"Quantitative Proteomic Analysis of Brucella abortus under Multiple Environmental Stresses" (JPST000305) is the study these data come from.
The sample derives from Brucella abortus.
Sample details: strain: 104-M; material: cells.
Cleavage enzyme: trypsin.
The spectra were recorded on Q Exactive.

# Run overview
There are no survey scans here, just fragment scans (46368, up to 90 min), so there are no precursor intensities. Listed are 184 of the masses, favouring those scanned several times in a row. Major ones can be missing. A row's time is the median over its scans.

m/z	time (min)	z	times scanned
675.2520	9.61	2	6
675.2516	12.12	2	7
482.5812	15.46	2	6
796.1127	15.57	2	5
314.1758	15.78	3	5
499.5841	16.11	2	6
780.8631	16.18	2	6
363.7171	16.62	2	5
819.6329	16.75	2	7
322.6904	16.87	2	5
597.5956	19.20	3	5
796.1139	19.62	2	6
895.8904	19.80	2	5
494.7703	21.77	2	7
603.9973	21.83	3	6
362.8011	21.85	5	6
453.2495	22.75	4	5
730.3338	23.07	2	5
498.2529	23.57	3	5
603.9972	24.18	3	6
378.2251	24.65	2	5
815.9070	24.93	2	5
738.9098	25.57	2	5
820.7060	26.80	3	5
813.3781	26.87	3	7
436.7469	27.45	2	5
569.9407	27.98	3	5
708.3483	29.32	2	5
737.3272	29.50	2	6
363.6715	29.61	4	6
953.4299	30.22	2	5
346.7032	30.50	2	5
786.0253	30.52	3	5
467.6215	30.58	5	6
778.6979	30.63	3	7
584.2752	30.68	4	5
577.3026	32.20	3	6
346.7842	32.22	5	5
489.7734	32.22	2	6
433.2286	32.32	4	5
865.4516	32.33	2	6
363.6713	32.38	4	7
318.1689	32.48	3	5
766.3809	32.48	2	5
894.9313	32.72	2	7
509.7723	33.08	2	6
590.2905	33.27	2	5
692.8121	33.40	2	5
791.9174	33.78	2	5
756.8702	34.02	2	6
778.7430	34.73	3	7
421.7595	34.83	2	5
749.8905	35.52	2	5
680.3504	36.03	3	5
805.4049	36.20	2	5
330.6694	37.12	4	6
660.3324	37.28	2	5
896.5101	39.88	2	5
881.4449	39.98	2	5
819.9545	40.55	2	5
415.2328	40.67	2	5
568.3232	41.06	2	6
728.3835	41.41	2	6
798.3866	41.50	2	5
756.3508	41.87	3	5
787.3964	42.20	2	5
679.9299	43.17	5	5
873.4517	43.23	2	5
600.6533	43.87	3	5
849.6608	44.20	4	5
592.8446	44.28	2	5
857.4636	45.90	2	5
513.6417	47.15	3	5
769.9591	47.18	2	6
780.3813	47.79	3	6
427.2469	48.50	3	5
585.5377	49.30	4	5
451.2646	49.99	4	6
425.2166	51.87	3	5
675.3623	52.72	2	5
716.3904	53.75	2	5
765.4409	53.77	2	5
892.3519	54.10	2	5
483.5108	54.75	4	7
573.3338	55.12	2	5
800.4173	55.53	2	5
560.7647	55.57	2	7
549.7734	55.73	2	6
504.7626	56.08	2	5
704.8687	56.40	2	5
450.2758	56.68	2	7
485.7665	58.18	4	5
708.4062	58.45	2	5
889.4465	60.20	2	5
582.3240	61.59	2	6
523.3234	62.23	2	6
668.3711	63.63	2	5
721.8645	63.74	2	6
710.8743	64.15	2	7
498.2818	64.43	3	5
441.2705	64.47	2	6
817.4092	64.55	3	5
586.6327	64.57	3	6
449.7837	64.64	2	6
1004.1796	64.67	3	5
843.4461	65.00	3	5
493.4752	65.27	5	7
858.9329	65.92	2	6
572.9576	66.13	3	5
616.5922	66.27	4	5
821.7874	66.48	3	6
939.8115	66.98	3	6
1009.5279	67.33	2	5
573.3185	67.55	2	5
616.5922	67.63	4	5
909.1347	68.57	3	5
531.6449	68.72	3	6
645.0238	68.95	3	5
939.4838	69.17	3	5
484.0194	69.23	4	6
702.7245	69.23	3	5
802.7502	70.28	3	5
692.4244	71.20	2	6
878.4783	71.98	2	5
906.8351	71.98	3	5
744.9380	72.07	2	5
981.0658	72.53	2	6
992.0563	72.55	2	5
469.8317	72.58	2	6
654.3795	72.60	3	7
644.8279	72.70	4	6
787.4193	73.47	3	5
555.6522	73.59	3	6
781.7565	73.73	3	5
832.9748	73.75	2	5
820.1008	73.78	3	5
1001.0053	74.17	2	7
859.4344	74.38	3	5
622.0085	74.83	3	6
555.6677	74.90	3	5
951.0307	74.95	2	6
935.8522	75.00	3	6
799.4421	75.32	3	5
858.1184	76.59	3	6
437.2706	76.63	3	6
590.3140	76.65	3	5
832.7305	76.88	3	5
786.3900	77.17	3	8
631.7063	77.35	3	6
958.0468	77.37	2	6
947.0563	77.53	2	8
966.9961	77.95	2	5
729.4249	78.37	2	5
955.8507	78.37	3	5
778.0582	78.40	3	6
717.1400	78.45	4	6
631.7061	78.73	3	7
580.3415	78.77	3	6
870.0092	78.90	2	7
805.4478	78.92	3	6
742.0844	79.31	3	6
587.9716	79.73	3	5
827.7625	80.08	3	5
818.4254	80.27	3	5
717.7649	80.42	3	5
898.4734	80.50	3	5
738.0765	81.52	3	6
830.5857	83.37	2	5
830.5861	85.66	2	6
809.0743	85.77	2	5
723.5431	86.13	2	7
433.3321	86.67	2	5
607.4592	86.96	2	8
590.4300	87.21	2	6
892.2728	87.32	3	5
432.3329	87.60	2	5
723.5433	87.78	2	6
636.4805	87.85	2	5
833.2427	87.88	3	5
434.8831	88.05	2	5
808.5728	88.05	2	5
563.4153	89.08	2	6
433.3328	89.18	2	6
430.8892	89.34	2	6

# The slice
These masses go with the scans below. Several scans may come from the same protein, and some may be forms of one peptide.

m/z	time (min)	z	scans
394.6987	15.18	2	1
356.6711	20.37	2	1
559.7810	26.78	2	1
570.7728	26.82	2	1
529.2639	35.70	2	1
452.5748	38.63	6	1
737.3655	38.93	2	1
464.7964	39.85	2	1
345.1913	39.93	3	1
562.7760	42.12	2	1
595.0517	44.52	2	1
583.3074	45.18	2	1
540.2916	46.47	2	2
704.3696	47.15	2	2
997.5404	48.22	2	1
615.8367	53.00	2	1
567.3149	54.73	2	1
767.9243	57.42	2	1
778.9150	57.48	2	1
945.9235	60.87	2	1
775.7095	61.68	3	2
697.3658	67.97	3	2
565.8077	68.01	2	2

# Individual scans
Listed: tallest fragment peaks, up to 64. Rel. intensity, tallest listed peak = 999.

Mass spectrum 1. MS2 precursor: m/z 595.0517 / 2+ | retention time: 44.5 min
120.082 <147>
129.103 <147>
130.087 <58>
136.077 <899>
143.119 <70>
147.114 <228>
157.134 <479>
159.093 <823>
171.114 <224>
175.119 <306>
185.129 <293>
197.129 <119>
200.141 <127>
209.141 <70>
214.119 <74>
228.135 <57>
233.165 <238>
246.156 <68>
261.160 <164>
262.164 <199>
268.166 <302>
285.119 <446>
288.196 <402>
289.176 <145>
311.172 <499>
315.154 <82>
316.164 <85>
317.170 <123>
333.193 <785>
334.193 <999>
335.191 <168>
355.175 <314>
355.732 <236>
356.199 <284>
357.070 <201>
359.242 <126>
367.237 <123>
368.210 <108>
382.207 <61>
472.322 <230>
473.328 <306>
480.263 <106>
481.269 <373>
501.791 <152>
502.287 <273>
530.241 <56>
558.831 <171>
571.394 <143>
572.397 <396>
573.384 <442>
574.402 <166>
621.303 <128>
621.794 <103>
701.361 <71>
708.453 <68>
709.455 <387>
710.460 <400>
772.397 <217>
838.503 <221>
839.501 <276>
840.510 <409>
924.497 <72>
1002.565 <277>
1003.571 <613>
Rank 1: not identified

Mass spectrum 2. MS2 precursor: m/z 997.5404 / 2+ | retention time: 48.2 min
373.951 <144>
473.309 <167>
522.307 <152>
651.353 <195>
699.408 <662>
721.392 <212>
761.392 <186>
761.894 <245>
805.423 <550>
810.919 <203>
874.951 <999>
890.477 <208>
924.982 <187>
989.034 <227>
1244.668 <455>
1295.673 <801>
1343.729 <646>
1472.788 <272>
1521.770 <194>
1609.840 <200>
Rank 1: unidentified

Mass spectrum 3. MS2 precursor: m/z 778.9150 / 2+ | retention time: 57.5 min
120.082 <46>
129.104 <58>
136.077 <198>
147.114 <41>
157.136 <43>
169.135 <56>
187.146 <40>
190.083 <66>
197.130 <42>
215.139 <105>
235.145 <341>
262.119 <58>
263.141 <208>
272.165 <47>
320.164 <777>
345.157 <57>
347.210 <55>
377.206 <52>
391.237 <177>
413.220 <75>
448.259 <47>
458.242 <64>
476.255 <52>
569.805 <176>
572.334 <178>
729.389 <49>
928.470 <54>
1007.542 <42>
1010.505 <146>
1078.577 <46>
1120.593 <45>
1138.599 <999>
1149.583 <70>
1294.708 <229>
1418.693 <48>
Rank 1: VYGVPLTEISVTEK plus a sodium ion in place of a proton (+21.982 Da), site not determined
Posterior probability: 90%
Labelled peaks:
120.082 <46> = unassigned
129.104 <58> = y1-H2O
136.077 <198> = imm. Y
147.114 <41> = y1
157.136 <43> = unassigned
169.135 <56> = int. VP-CO
187.146 <40> = int. LT-CO
190.083 <66> = unassigned
197.130 <42> = int. VP
215.139 <105> = int. LT
235.145 <341> = a2
262.119 <58> = unassigned
263.141 <208> = b2
272.165 <47> = unassigned
320.164 <777> = b3
345.157 <57> = unassigned
347.210 <55> = unassigned
377.206 <52> = y3
391.237 <177> = unassigned
413.220 <75> = unassigned
448.259 <47> = unassigned
458.242 <64> = unassigned
476.255 <52> = unassigned
569.805 <176> = y10++
572.334 <178> = unassigned
729.389 <49> = y13++
928.470 <54> = y8
1007.542 <42> = unassigned
1010.505 <146> = unassigned
1078.577 <46> = unassigned
1120.593 <45> = y10-H2O
1138.599 <999> = y10
1149.583 <70> = unassigned
1294.708 <229> = y12
1418.693 <48> = unassigned

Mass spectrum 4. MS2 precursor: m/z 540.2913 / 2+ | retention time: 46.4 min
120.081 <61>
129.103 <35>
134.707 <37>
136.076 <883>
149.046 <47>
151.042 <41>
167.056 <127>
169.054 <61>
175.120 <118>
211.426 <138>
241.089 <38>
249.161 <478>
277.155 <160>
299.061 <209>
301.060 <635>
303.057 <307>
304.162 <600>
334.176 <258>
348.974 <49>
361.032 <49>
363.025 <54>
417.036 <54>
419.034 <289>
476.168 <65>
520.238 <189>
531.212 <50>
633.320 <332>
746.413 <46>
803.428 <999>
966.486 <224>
Rank 1: LYGLITDER
Posterior probability: 99%
Labelled peaks:
120.081 <61> = unassigned
129.103 <35> = unassigned
134.707 <37> = unassigned
136.076 <883> = imm. Y
149.046 <47> = unassigned
151.042 <41> = unassigned
167.056 <127> = unassigned
169.054 <61> = unassigned
175.120 <118> = y1
211.426 <138> = unassigned
241.089 <38> = unassigned
249.161 <478> = a2
277.155 <160> = b2
299.061 <209> = unassigned
301.060 <635> = unassigned
303.057 <307> = unassigned
304.162 <600> = y2
334.176 <258> = b3
348.974 <49> = unassigned
361.032 <49> = unassigned
363.025 <54> = unassigned
417.036 <54> = unassigned
419.034 <289> = unassigned
476.168 <65> = unassigned
520.238 <189> = y4
531.212 <50> = unassigned
633.320 <332> = y5
746.413 <46> = y6
803.428 <999> = y7
966.486 <224> = y8

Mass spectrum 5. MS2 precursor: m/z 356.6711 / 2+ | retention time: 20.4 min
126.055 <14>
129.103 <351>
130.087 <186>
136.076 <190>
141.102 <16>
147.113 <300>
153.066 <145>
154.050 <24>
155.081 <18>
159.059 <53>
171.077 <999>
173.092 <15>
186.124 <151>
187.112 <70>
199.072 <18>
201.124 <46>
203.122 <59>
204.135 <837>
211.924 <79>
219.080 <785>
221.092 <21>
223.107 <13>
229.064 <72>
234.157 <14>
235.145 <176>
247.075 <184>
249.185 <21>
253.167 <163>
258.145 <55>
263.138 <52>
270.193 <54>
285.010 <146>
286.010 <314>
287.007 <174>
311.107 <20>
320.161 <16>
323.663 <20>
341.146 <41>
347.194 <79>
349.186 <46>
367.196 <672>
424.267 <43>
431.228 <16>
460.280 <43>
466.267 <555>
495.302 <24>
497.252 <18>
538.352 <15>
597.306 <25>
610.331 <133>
Rank 1: unassigned

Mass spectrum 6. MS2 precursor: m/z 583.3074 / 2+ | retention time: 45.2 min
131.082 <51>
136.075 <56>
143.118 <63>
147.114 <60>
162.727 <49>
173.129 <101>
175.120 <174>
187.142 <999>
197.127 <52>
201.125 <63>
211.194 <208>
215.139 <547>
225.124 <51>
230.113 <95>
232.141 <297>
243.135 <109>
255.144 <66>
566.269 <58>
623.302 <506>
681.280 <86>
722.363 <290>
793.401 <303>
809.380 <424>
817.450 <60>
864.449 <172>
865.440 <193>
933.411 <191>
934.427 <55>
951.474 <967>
Rank 1: TLSAAVGYMPR
Posterior probability: 99%
Labelled peaks:
131.082 <51> = unassigned
136.075 <56> = imm. Y
143.118 <63> = unassigned
147.114 <60> = unassigned
162.727 <49> = unassigned
173.129 <101> = int. LS-CO
175.120 <174> = y1
187.142 <999> = a2
197.127 <52> = b2-H2O
201.125 <63> = int. LS
211.194 <208> = unassigned
215.139 <547> = b2
225.124 <51> = unassigned
230.113 <95> = int. SAA
232.141 <297> = unassigned
243.135 <109> = unassigned
255.144 <66> = y2-NH3
566.269 <58> = y4
623.302 <506> = y5
681.280 <86> = unassigned
722.363 <290> = y6
793.401 <303> = y7
809.380 <424> = unassigned
817.450 <60> = unassigned
864.449 <172> = y8
865.440 <193> = unassigned
933.411 <191> = unassigned
934.427 <55> = y9-NH3
951.474 <967> = y9

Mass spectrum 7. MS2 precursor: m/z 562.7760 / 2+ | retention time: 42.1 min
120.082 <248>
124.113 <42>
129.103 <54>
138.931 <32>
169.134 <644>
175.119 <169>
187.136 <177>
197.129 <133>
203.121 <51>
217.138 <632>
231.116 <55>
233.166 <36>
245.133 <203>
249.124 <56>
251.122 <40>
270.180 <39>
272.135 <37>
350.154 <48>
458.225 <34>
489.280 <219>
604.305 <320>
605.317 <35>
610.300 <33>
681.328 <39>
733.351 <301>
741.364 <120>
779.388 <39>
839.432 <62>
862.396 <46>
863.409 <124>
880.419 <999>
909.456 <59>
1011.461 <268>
Rank 1: IMFEDTVNR
Posterior probability: 99%
Labelled peaks:
120.082 <248> = imm. F
124.113 <42> = unassigned
129.103 <54> = unassigned
138.931 <32> = unassigned
169.134 <644> = unassigned
175.119 <169> = y1
187.136 <177> = unassigned
197.129 <133> = unassigned
203.121 <51> = unassigned
217.138 <632> = a2
231.116 <55> = unassigned
233.166 <36> = unassigned
245.133 <203> = b2
249.124 <56> = unassigned
251.122 <40> = unassigned
270.180 <39> = unassigned
272.135 <37> = y2-NH3
350.154 <48> = unassigned
458.225 <34> = unassigned
489.280 <219> = y4
604.305 <320> = y5
605.317 <35> = unassigned
610.300 <33> = unassigned
681.328 <39> = unassigned
733.351 <301> = y6
741.364 <120> = unassigned
779.388 <39> = unassigned
839.432 <62> = unassigned
862.396 <46> = unassigned
863.409 <124> = unassigned
880.419 <999> = y7
909.456 <59> = unassigned
1011.461 <268> = y8

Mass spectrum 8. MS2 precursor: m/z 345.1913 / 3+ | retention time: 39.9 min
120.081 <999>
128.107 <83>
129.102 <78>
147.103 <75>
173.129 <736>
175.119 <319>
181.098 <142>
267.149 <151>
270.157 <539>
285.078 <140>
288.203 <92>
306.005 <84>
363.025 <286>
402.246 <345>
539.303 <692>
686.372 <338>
Rank 1: TVFFHNLR
Posterior probability: 99%
Labelled peaks:
120.081 <999> = imm. F
128.107 <83> = unassigned
129.102 <78> = unassigned
147.103 <75> = unassigned
173.129 <736> = a2
175.119 <319> = y1
181.098 <142> = unassigned
267.149 <151> = unassigned
270.157 <539> = y4++
285.078 <140> = unassigned
288.203 <92> = y2
306.005 <84> = unassigned
363.025 <286> = unassigned
402.246 <345> = y3
539.303 <692> = y4
686.372 <338> = y5

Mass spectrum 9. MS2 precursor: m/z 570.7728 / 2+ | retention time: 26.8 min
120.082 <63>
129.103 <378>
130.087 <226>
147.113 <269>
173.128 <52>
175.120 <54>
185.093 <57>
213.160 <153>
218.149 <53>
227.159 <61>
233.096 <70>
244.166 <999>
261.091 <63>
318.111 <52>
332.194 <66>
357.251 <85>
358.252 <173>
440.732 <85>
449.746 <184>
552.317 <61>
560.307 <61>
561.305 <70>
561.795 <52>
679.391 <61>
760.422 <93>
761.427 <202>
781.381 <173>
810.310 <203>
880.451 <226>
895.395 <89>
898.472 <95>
Rank 1: EMVNDAQIAK with a sodium ion in place of a proton (+21.982 Da); the site is not settled
Posterior probability: 90%
Labelled peaks:
120.082 <63> = unassigned
129.103 <378> = y1-H2O
130.087 <226> = y1-NH3
147.113 <269> = y1
173.128 <52> = unassigned
175.120 <54> = unassigned
185.093 <57> = unassigned
213.160 <153> = unassigned
218.149 <53> = y2
227.159 <61> = unassigned
233.096 <70> = a2
244.166 <999> = unassigned
261.091 <63> = b2
318.111 <52> = unassigned
332.194 <66> = unassigned
357.251 <85> = unassigned
358.252 <173> = unassigned
440.732 <85> = y8++
449.746 <184> = unassigned
552.317 <61> = unassigned
560.307 <61> = unassigned
561.305 <70> = unassigned
561.795 <52> = unassigned
679.391 <61> = unassigned
760.422 <93> = unassigned
761.427 <202> = unassigned
781.381 <173> = y7
810.310 <203> = b7
880.451 <226> = y8
895.395 <89> = unassigned
898.472 <95> = unassigned

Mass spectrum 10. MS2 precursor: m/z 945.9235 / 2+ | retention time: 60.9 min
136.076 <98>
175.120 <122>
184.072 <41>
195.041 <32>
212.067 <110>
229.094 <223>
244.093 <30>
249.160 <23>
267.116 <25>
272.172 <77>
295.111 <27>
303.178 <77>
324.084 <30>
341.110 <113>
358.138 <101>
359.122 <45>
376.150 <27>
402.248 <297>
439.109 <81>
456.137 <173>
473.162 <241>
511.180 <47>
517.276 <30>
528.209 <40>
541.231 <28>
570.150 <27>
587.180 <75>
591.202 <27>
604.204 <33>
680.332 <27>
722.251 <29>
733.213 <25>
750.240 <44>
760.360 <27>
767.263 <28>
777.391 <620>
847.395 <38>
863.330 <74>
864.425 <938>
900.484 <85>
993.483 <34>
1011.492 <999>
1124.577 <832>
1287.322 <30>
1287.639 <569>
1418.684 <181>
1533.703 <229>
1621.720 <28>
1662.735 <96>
Rank 1: NNEDMYLFSPYDVQR
Posterior probability: 99%
Labelled peaks:
136.076 <98> = imm. Y
175.120 <122> = y1
184.072 <41> = unassigned
195.041 <32> = unassigned
212.067 <110> = b2-NH3
229.094 <223> = b2
244.093 <30> = int. NE
249.160 <23> = unassigned
267.116 <25> = int. MY-CO
272.172 <77> = unassigned
295.111 <27> = int. MY
303.178 <77> = y2
324.084 <30> = unassigned
341.110 <113> = b3-NH3
358.138 <101> = b3
359.122 <45> = int. NED
376.150 <27> = int. PYD
402.248 <297> = y3
439.109 <81> = unassigned
456.137 <173> = b4-NH3
473.162 <241> = b4
511.180 <47> = unassigned
517.276 <30> = y4
528.209 <40> = unassigned
541.231 <28> = unassigned
570.150 <27> = unassigned
587.180 <75> = b5-NH3
591.202 <27> = unassigned
604.204 <33> = b5
680.332 <27> = y5
722.251 <29> = unassigned
733.213 <25> = unassigned
750.240 <44> = b6-NH3
760.360 <27> = y6-NH3
767.263 <28> = b6
777.391 <620> = y6
847.395 <38> = y7-NH3
863.330 <74> = b7-NH3
864.425 <938> = y7
900.484 <85> = unassigned
993.483 <34> = y8-H2O
1011.492 <999> = y8
1124.577 <832> = y9
1287.322 <30> = unassigned
1287.639 <569> = y10
1418.684 <181> = y11
1533.703 <229> = y12
1621.720 <28> = unassigned
1662.735 <96> = y13

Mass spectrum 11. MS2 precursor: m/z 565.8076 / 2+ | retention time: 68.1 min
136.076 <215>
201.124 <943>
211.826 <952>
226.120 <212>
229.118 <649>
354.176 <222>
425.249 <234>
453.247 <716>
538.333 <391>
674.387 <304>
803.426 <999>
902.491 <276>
Rank 1: DLVEEIISGR
Posterior probability: 90%
Labelled peaks:
136.076 <215> = unassigned
201.124 <943> = a2
211.826 <952> = unassigned
226.120 <212> = unassigned
229.118 <649> = b2
354.176 <222> = unassigned
425.249 <234> = unassigned
453.247 <716> = unassigned
538.333 <391> = unassigned
674.387 <304> = y6
803.426 <999> = y7
902.491 <276> = y8

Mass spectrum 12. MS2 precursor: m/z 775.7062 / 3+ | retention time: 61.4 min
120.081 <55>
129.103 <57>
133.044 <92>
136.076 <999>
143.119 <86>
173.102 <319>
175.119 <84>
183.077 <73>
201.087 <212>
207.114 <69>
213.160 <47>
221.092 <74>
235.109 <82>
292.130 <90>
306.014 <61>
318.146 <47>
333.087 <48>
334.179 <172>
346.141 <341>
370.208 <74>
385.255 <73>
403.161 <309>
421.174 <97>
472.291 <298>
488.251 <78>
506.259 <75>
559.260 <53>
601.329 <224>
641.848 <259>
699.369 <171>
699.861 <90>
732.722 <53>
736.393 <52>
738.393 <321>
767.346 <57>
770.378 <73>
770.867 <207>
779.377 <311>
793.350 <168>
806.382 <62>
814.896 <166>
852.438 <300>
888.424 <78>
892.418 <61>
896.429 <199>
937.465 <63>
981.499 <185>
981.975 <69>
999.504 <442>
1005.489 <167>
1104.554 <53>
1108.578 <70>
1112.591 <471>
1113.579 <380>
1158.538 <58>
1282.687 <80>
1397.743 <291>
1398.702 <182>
Rank 1: unidentified

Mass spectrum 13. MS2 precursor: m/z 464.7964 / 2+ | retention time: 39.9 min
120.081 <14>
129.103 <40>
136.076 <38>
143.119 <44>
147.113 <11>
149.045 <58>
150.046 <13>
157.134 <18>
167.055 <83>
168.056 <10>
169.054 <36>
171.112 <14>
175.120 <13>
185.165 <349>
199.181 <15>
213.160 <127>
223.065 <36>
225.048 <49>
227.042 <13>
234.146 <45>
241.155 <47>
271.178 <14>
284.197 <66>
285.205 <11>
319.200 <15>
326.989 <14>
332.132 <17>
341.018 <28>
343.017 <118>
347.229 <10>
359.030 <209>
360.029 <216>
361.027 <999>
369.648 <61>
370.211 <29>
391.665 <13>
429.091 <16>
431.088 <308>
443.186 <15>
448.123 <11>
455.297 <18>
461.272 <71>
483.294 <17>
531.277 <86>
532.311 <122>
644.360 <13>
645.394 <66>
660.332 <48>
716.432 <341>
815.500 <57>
Rank 1: IVALAGGLSK
Posterior probability: 99%
Labelled peaks:
120.081 <14> = unassigned
129.103 <40> = y1-H2O
136.076 <38> = unassigned
143.119 <44> = unassigned
147.113 <11> = y1
149.045 <58> = unassigned
150.046 <13> = unassigned
157.134 <18> = unassigned
167.055 <83> = unassigned
168.056 <10> = unassigned
169.054 <36> = unassigned
171.112 <14> = unassigned
175.120 <13> = unassigned
185.165 <349> = a2
199.181 <15> = unassigned
213.160 <127> = b2
223.065 <36> = unassigned
225.048 <49> = unassigned
227.042 <13> = unassigned
234.146 <45> = y2
241.155 <47> = unassigned
271.178 <14> = unassigned
284.197 <66> = b3
285.205 <11> = unassigned
319.200 <15> = unassigned
326.989 <14> = unassigned
332.132 <17> = unassigned
341.018 <28> = unassigned
343.017 <118> = unassigned
347.229 <10> = y3
359.030 <209> = unassigned
360.029 <216> = unassigned
361.027 <999> = unassigned
369.648 <61> = unassigned
370.211 <29> = unassigned
391.665 <13> = unassigned
429.091 <16> = unassigned
431.088 <308> = unassigned
443.186 <15> = unassigned
448.123 <11> = unassigned
455.297 <18> = unassigned
461.272 <71> = y5
483.294 <17> = unassigned
531.277 <86> = unassigned
532.311 <122> = y6
644.360 <13> = unassigned
645.394 <66> = y7
660.332 <48> = unassigned
716.432 <341> = y8
815.500 <57> = y9

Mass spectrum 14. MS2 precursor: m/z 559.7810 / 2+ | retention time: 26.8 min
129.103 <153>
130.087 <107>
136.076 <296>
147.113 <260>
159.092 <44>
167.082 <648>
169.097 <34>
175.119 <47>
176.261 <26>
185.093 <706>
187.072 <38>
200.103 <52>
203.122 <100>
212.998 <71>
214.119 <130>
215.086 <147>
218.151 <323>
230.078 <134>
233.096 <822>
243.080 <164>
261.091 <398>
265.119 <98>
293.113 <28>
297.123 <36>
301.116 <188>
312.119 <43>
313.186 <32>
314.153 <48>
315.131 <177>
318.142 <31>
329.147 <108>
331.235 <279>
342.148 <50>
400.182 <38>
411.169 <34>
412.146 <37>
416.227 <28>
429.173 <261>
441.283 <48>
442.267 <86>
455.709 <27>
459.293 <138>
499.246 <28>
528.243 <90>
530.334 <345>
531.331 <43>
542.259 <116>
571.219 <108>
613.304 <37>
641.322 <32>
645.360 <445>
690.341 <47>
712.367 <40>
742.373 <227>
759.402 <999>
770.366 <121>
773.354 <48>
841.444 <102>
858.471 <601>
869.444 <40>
Relative to scan 9, this peptide measures about 21.98 Da lighter. The peaks in common include that scan's b2, y1 and y2. Shifted by that mass: that scan's y7 to 759.40, y8 to 858.47.
Rank 1: EMVNDAQIAK
Posterior probability: 99%
Labelled peaks:
129.103 <153> = y1-H2O
130.087 <107> = y1-NH3
136.076 <296> = unassigned
147.113 <260> = y1
159.092 <44> = unassigned
167.082 <648> = unassigned
169.097 <34> = unassigned
175.119 <47> = unassigned
176.261 <26> = unassigned
185.093 <706> = unassigned
187.072 <38> = int. DA
200.103 <52> = int. AQ
203.122 <100> = unassigned
212.998 <71> = unassigned
214.119 <130> = int. VN
215.086 <147> = unassigned
218.151 <323> = y2
230.078 <134> = int. ND
233.096 <822> = a2
243.080 <164> = b2-H2O
261.091 <398> = b2
265.119 <98> = unassigned
293.113 <28> = unassigned
297.123 <36> = unassigned
301.116 <188> = int. NDA
312.119 <43> = unassigned
313.186 <32> = int. AQI
314.153 <48> = unassigned
315.131 <177> = int. DAQ
318.142 <31> = unassigned
329.147 <108> = int. VND
331.235 <279> = y3
342.148 <50> = b3-H2O
400.182 <38> = int. VNDA
411.169 <34> = unassigned
412.146 <37> = unassigned
416.227 <28> = unassigned
429.173 <261> = int. NDAQ
441.283 <48> = y4-H2O
442.267 <86> = y4-NH3
455.709 <27> = unassigned
459.293 <138> = y4
499.246 <28> = unassigned
528.243 <90> = unassigned
530.334 <345> = y5
531.331 <43> = unassigned
542.259 <116> = unassigned
571.219 <108> = b5-H2O
613.304 <37> = unassigned
641.322 <32> = unassigned
645.360 <445> = y6
690.341 <47> = unassigned
712.367 <40> = unassigned
742.373 <227> = y7-NH3
759.402 <999> = y7
770.366 <121> = unassigned
773.354 <48> = unassigned
841.444 <102> = y8-NH3
858.471 <601> = y8
869.444 <40> = unassigned

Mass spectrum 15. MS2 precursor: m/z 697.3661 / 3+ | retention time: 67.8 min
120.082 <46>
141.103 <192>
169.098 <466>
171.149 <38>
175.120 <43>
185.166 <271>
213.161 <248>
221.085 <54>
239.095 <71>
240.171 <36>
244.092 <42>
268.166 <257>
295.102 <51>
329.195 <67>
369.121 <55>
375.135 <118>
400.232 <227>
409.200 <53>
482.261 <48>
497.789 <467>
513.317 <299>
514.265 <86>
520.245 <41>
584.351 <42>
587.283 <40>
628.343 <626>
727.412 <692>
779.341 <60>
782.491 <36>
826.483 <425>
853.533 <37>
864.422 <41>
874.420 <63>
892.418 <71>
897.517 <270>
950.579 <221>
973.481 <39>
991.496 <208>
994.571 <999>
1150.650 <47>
Rank 1: unknown

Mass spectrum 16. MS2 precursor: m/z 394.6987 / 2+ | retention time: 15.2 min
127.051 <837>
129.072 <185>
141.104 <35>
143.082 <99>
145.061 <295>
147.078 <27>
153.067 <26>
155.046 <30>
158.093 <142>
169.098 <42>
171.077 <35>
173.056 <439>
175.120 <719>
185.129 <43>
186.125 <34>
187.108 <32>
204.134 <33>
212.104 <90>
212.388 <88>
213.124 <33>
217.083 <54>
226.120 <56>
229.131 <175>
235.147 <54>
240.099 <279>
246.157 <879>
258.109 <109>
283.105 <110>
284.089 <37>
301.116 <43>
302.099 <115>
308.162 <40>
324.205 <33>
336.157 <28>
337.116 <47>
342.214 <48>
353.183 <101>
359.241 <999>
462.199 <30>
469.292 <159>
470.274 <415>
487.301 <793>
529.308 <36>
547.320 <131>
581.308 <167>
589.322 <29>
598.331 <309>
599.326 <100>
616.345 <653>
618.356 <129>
Rank 1: GDEQLAR
Posterior probability: 99%
Labelled peaks:
127.051 <837> = unassigned
129.072 <185> = unassigned
141.104 <35> = unassigned
143.082 <99> = unassigned
145.061 <295> = a2
147.078 <27> = unassigned
153.067 <26> = unassigned
155.046 <30> = b2-H2O
158.093 <142> = y1-NH3
169.098 <42> = unassigned
171.077 <35> = unassigned
173.056 <439> = b2
175.120 <719> = y1
185.129 <43> = int. LA
186.125 <34> = unassigned
187.108 <32> = unassigned
204.134 <33> = unassigned
212.104 <90> = unassigned
212.388 <88> = unassigned
213.124 <33> = unassigned
217.083 <54> = unassigned
226.120 <56> = unassigned
229.131 <175> = y2-NH3
235.147 <54> = unassigned
240.099 <279> = int. EQ-H2O
246.157 <879> = y2
258.109 <109> = int. EQ
283.105 <110> = unassigned
284.089 <37> = b3-H2O
301.116 <43> = unassigned
302.099 <115> = b3
308.162 <40> = unassigned
324.205 <33> = unassigned
336.157 <28> = unassigned
337.116 <47> = unassigned
342.214 <48> = y3-NH3
353.183 <101> = unassigned
359.241 <999> = y3
462.199 <30> = unassigned
469.292 <159> = y4-H2O
470.274 <415> = y4-NH3
487.301 <793> = y4
529.308 <36> = unassigned
547.320 <131> = unassigned
581.308 <167> = unassigned
589.322 <29> = unassigned
598.331 <309> = y5-H2O
599.326 <100> = unassigned
616.345 <653> = y5
618.356 <129> = unassigned

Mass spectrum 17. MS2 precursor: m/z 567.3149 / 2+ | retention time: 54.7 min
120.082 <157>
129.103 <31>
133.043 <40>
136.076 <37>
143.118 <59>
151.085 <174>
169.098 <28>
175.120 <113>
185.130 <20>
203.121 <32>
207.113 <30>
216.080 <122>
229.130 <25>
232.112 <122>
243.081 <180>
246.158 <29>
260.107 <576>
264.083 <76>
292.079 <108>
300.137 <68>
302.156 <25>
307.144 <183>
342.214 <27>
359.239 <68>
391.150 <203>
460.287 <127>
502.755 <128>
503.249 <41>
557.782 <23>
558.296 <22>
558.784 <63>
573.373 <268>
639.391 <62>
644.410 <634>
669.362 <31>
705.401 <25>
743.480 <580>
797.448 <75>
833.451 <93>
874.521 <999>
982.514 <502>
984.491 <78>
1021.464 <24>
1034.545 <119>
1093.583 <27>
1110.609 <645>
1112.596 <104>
Rank 1: VC[+57.0215]MVALTLAR
Posterior probability: 99%
Labelled peaks:
120.082 <157> = unassigned
129.103 <31> = unassigned
133.043 <40> = imm. C(cam)
136.076 <37> = unassigned
143.118 <59> = unassigned
151.085 <174> = unassigned
169.098 <28> = unassigned
175.120 <113> = y1
185.130 <20> = int. AL
203.121 <32> = unassigned
207.113 <30> = unassigned
216.080 <122> = unassigned
229.130 <25> = y2-NH3
232.112 <122> = a2
243.081 <180> = unassigned
246.158 <29> = y2
260.107 <576> = b2
264.083 <76> = int. C[+57.0215]M-CO
292.079 <108> = int. C[+57.0215]M
300.137 <68> = unassigned
302.156 <25> = int. MVA
307.144 <183> = unassigned
342.214 <27> = y3-NH3
359.239 <68> = y3
391.150 <203> = b3
460.287 <127> = y4
502.755 <128> = unassigned
503.249 <41> = unassigned
557.782 <23> = unassigned
558.296 <22> = unassigned
558.784 <63> = unassigned
573.373 <268> = y5
639.391 <62> = unassigned
644.410 <634> = y6
669.362 <31> = unassigned
705.401 <25> = unassigned
743.480 <580> = y7
797.448 <75> = unassigned
833.451 <93> = unassigned
874.521 <999> = y8
982.514 <502> = unassigned
984.491 <78> = unassigned
1021.464 <24> = unassigned
1034.545 <119> = y9
1093.583 <27> = unassigned
1110.609 <645> = unassigned
1112.596 <104> = unassigned

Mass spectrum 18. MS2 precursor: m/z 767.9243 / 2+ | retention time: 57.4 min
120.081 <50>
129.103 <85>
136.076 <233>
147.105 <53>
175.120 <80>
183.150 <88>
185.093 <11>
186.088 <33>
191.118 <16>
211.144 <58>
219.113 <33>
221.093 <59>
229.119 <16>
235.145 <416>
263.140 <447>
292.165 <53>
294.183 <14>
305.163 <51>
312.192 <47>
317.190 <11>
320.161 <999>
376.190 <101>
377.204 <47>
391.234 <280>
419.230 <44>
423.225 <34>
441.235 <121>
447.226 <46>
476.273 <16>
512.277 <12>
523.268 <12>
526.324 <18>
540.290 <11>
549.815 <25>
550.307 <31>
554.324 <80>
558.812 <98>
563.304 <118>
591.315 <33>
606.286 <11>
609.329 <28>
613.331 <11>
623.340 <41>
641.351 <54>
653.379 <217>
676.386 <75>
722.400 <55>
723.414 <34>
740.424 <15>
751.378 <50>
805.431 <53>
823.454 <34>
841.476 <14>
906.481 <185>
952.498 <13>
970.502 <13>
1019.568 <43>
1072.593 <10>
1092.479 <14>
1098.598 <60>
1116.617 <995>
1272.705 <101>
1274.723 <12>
Compared with scan 3, this peptide measures about 21.98 Da lighter. Recurring here: scan 3's b2, b3 and y3. Shifted by that mass, divided by the ion's charge: scan 3's y8 to 906.48, y10 to 1116.62, y10++ to 558.81, y12 to 1272.71.
Rank 1: VYGVPLTEISVTEK
Posterior probability: 99%
Labelled peaks:
120.081 <50> = unassigned
129.103 <85> = y1-H2O
136.076 <233> = imm. Y
147.105 <53> = unassigned
175.120 <80> = unassigned
183.150 <88> = int. PL-CO
185.093 <11> = unassigned
186.088 <33> = unassigned
191.118 <16> = unassigned
211.144 <58> = int. PL
219.113 <33> = unassigned
221.093 <59> = int. YG
229.119 <16> = unassigned
235.145 <416> = a2
263.140 <447> = b2
292.165 <53> = a3
294.183 <14> = int. PLT-H2O
305.163 <51> = unassigned
312.192 <47> = int. PLT
317.190 <11> = unassigned
320.161 <999> = b3
376.190 <101> = unassigned
377.204 <47> = y3
391.234 <280> = a4
419.230 <44> = b4
423.225 <34> = unassigned
441.235 <121> = int. PLTE
447.226 <46> = unassigned
476.273 <16> = y4
512.277 <12> = unassigned
523.268 <12> = unassigned
526.324 <18> = unassigned
540.290 <11> = unassigned
549.815 <25> = unassigned
550.307 <31> = unassigned
554.324 <80> = unassigned
558.812 <98> = y10++
563.304 <118> = y5
591.315 <33> = unassigned
606.286 <11> = unassigned
609.329 <28> = unassigned
613.331 <11> = unassigned
623.340 <41> = unassigned
641.351 <54> = int. PLTEIS
653.379 <217> = unassigned
676.386 <75> = y6
722.400 <55> = unassigned
723.414 <34> = unassigned
740.424 <15> = unassigned
751.378 <50> = unassigned
805.431 <53> = y7
823.454 <34> = unassigned
841.476 <14> = unassigned
906.481 <185> = y8
952.498 <13> = unassigned
970.502 <13> = unassigned
1019.568 <43> = y9
1072.593 <10> = unassigned
1092.479 <14> = unassigned
1098.598 <60> = y10-H2O
1116.617 <995> = y10
1272.705 <101> = y12
1274.723 <12> = unassigned

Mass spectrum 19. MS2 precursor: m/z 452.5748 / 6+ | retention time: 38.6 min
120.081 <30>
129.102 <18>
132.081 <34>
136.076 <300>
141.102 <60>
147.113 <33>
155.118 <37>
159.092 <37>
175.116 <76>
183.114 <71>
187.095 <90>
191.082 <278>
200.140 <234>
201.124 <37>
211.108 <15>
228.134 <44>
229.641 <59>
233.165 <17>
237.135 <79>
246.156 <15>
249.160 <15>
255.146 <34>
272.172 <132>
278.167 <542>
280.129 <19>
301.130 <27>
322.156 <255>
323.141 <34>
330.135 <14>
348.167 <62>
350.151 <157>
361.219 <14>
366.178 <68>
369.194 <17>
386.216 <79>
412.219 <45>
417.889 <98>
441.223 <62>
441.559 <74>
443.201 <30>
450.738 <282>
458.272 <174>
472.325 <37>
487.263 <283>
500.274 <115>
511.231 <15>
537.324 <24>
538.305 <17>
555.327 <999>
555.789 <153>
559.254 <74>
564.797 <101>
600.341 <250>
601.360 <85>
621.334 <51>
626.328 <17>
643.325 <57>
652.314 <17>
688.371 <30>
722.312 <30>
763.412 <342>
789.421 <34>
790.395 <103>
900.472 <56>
Rank 1: none found

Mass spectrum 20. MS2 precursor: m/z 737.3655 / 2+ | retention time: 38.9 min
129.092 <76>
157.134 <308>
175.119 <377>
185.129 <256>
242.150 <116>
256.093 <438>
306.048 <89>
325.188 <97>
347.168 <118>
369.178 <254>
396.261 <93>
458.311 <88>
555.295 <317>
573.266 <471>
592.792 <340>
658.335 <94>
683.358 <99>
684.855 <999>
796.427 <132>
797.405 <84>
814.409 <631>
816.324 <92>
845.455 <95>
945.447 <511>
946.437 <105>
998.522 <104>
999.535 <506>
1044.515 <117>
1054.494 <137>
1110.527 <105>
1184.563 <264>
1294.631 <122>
Rank 1: no peptide assigned

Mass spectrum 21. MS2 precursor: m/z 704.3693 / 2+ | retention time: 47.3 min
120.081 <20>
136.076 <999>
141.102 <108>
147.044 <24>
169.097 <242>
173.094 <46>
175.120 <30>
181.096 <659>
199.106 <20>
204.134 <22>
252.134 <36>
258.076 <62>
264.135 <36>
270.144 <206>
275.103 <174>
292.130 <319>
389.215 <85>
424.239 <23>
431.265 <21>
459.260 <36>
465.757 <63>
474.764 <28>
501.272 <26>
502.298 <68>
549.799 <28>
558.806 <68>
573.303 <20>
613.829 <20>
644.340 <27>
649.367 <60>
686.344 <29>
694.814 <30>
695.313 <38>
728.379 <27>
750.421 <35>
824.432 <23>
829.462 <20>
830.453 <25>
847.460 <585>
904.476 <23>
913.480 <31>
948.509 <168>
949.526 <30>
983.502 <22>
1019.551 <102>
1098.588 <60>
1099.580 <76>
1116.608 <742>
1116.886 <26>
Rank 1: YQPATPTFLNAGK
Posterior probability: 99%
Labelled peaks:
120.081 <20> = imm. F
136.076 <999> = imm. Y
141.102 <108> = int. PA-CO
147.044 <24> = unassigned
169.097 <242> = int. PA
173.094 <46> = unassigned
175.120 <30> = unassigned
181.096 <659> = int. TP-H2O
199.106 <20> = int. TP
204.134 <22> = y2
252.134 <36> = int. PAT-H2O
258.076 <62> = unassigned
264.135 <36> = a2
270.144 <206> = int. PAT
275.103 <174> = b2-NH3
292.130 <319> = b2
389.215 <85> = y4
424.239 <23> = y8++
431.265 <21> = unassigned
459.260 <36> = int. PTFL
465.757 <63> = y9-H2O++
474.764 <28> = y9++
501.272 <26> = y10-H2O++
502.298 <68> = y5
549.799 <28> = y11-H2O++
558.806 <68> = y11++
573.303 <20> = int. PTFLN
613.829 <20> = y12-H2O++
644.340 <27> = int. PTFLNA
649.367 <60> = y6
686.344 <29> = unassigned
694.814 <30> = unassigned
695.313 <38> = unassigned
728.379 <27> = unassigned
750.421 <35> = y7
824.432 <23> = unassigned
829.462 <20> = y8-H2O
830.453 <25> = y8-NH3
847.460 <585> = y8
904.476 <23> = unassigned
913.480 <31> = unassigned
948.509 <168> = y9
949.526 <30> = unassigned
983.502 <22> = unassigned
1019.551 <102> = y10
1098.588 <60> = y11-H2O
1099.580 <76> = y11-NH3
1116.608 <742> = y11
1116.886 <26> = unassigned

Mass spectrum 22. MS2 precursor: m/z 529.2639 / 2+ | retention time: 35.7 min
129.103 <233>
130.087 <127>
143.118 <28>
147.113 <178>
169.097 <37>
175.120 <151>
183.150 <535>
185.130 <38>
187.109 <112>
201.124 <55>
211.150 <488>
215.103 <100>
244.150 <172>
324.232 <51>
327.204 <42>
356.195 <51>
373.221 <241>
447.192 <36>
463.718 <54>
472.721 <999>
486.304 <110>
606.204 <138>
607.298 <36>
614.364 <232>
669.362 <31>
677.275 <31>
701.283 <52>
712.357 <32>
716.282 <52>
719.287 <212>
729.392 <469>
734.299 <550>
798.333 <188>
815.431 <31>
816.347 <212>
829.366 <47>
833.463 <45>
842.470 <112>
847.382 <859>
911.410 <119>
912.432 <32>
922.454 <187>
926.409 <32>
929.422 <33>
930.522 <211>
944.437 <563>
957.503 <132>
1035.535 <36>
Rank 1: no peptide assigned

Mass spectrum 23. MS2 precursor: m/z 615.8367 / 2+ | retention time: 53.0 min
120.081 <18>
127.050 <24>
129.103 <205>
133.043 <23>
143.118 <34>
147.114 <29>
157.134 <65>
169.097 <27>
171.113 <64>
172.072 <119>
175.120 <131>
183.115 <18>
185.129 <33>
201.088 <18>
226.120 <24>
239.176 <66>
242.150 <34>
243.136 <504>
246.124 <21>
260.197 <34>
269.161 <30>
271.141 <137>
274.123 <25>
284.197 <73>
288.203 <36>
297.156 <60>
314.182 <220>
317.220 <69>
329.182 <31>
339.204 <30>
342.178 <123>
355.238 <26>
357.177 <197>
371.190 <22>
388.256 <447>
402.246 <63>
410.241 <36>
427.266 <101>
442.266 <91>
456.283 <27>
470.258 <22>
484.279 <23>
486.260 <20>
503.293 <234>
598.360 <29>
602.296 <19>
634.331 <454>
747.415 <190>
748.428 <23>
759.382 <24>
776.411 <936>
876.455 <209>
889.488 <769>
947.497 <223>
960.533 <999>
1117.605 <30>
Rank 1: GGGVALC[+57.0215]LTNLR
Posterior probability: 99%
Labelled peaks:
120.081 <18> = unassigned
127.050 <24> = unassigned
129.103 <205> = unassigned
133.043 <23> = imm. C(cam)
143.118 <34> = unassigned
147.114 <29> = unassigned
157.134 <65> = int. AL-CO
169.097 <27> = unassigned
171.113 <64> = unassigned
172.072 <119> = b3
175.120 <131> = y1
183.115 <18> = unassigned
185.129 <33> = int. AL
201.088 <18> = unassigned
226.120 <24> = unassigned
239.176 <66> = unassigned
242.150 <34> = unassigned
243.136 <504> = unassigned
246.124 <21> = unassigned
260.197 <34> = unassigned
269.161 <30> = unassigned
271.141 <137> = b4
274.123 <25> = int. LC[+57.0215]
284.197 <73> = unassigned
288.203 <36> = y2
297.156 <60> = unassigned
314.182 <220> = a5
317.220 <69> = unassigned
329.182 <31> = int. LTN
339.204 <30> = unassigned
342.178 <123> = b5
355.238 <26> = unassigned
357.177 <197> = unassigned
371.190 <22> = unassigned
388.256 <447> = unassigned
402.246 <63> = y3
410.241 <36> = unassigned
427.266 <101> = unassigned
442.266 <91> = int. LTNL
456.283 <27> = unassigned
470.258 <22> = unassigned
484.279 <23> = unassigned
486.260 <20> = unassigned
503.293 <234> = y4
598.360 <29> = unassigned
602.296 <19> = unassigned
634.331 <454> = unassigned
747.415 <190> = unassigned
748.428 <23> = unassigned
759.382 <24> = y6-NH3
776.411 <936> = y6
876.455 <209> = unassigned
889.488 <769> = y7
947.497 <223> = unassigned
960.533 <999> = y8
1117.605 <30> = unassigned
Further peaks fit a co-eluting peptide: LGLAELPYQAR, charge 2, m/z 615.85; its peaks: b2 171.11, b3 284.20, b5 484.28, y5 634.33, y6 747.42, y7 876.46, y8 947.50, y10 1117.61

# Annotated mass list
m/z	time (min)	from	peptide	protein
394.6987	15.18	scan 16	GDEQLAR	nrdE
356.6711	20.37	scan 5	unknown	-
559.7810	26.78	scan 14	EMVNDAQIAK	nrdE
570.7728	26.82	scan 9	EMVNDAQIAK, carrying a sodium ion in place of a proton (+21.982 Da) at an undetermined site	nrdE
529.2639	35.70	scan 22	unknown	-
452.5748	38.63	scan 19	unknown	-
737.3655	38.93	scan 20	unknown	-
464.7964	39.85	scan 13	IVALAGGLSK	eryD
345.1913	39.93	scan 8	TVFFHNLR	nrdE
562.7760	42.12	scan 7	IMFEDTVNR	nrdE
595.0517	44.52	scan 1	unknown	-
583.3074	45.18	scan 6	TLSAAVGYMPR	eryD
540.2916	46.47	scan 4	LYGLITDER	eryD
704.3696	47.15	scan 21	YQPATPTFLNAGK	nrdE
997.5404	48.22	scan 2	unknown	-
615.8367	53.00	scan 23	GGGVALC[+57.0215]LTNLR	nrdE
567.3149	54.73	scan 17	VC[+57.0215]MVALTLAR	nrdE
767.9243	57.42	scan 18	VYGVPLTEISVTEK	nrdE
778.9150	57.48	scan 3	VYGVPLTEISVTEK with a sodium ion in place of a proton (+21.982 Da) (unlocalised)	nrdE
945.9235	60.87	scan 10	NNEDMYLFSPYDVQR	nrdE
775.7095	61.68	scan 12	unknown	-
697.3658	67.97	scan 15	unknown	-
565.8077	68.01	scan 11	DLVEEIISGR	nrdE

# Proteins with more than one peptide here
- Scans 3, 7, 8, 9, 10, 11, 14, 16, 17, 18, 21 and 23: 10 peptides of Ribonucleoside-diphosphate reductase (nrdE, Q577C8). These scans cover residues 52-59, 129-168, 203-214, 301-329, 332-341 and 365-373 of its 713 residues.
- Scans 4, 6 and 13: 3 peptides of Erythritol catabolism regulatory protein EryD (eryD, Q2YIQ4). These scans cover residues 120-130, 274-283 and 296-304 of its 316 residues.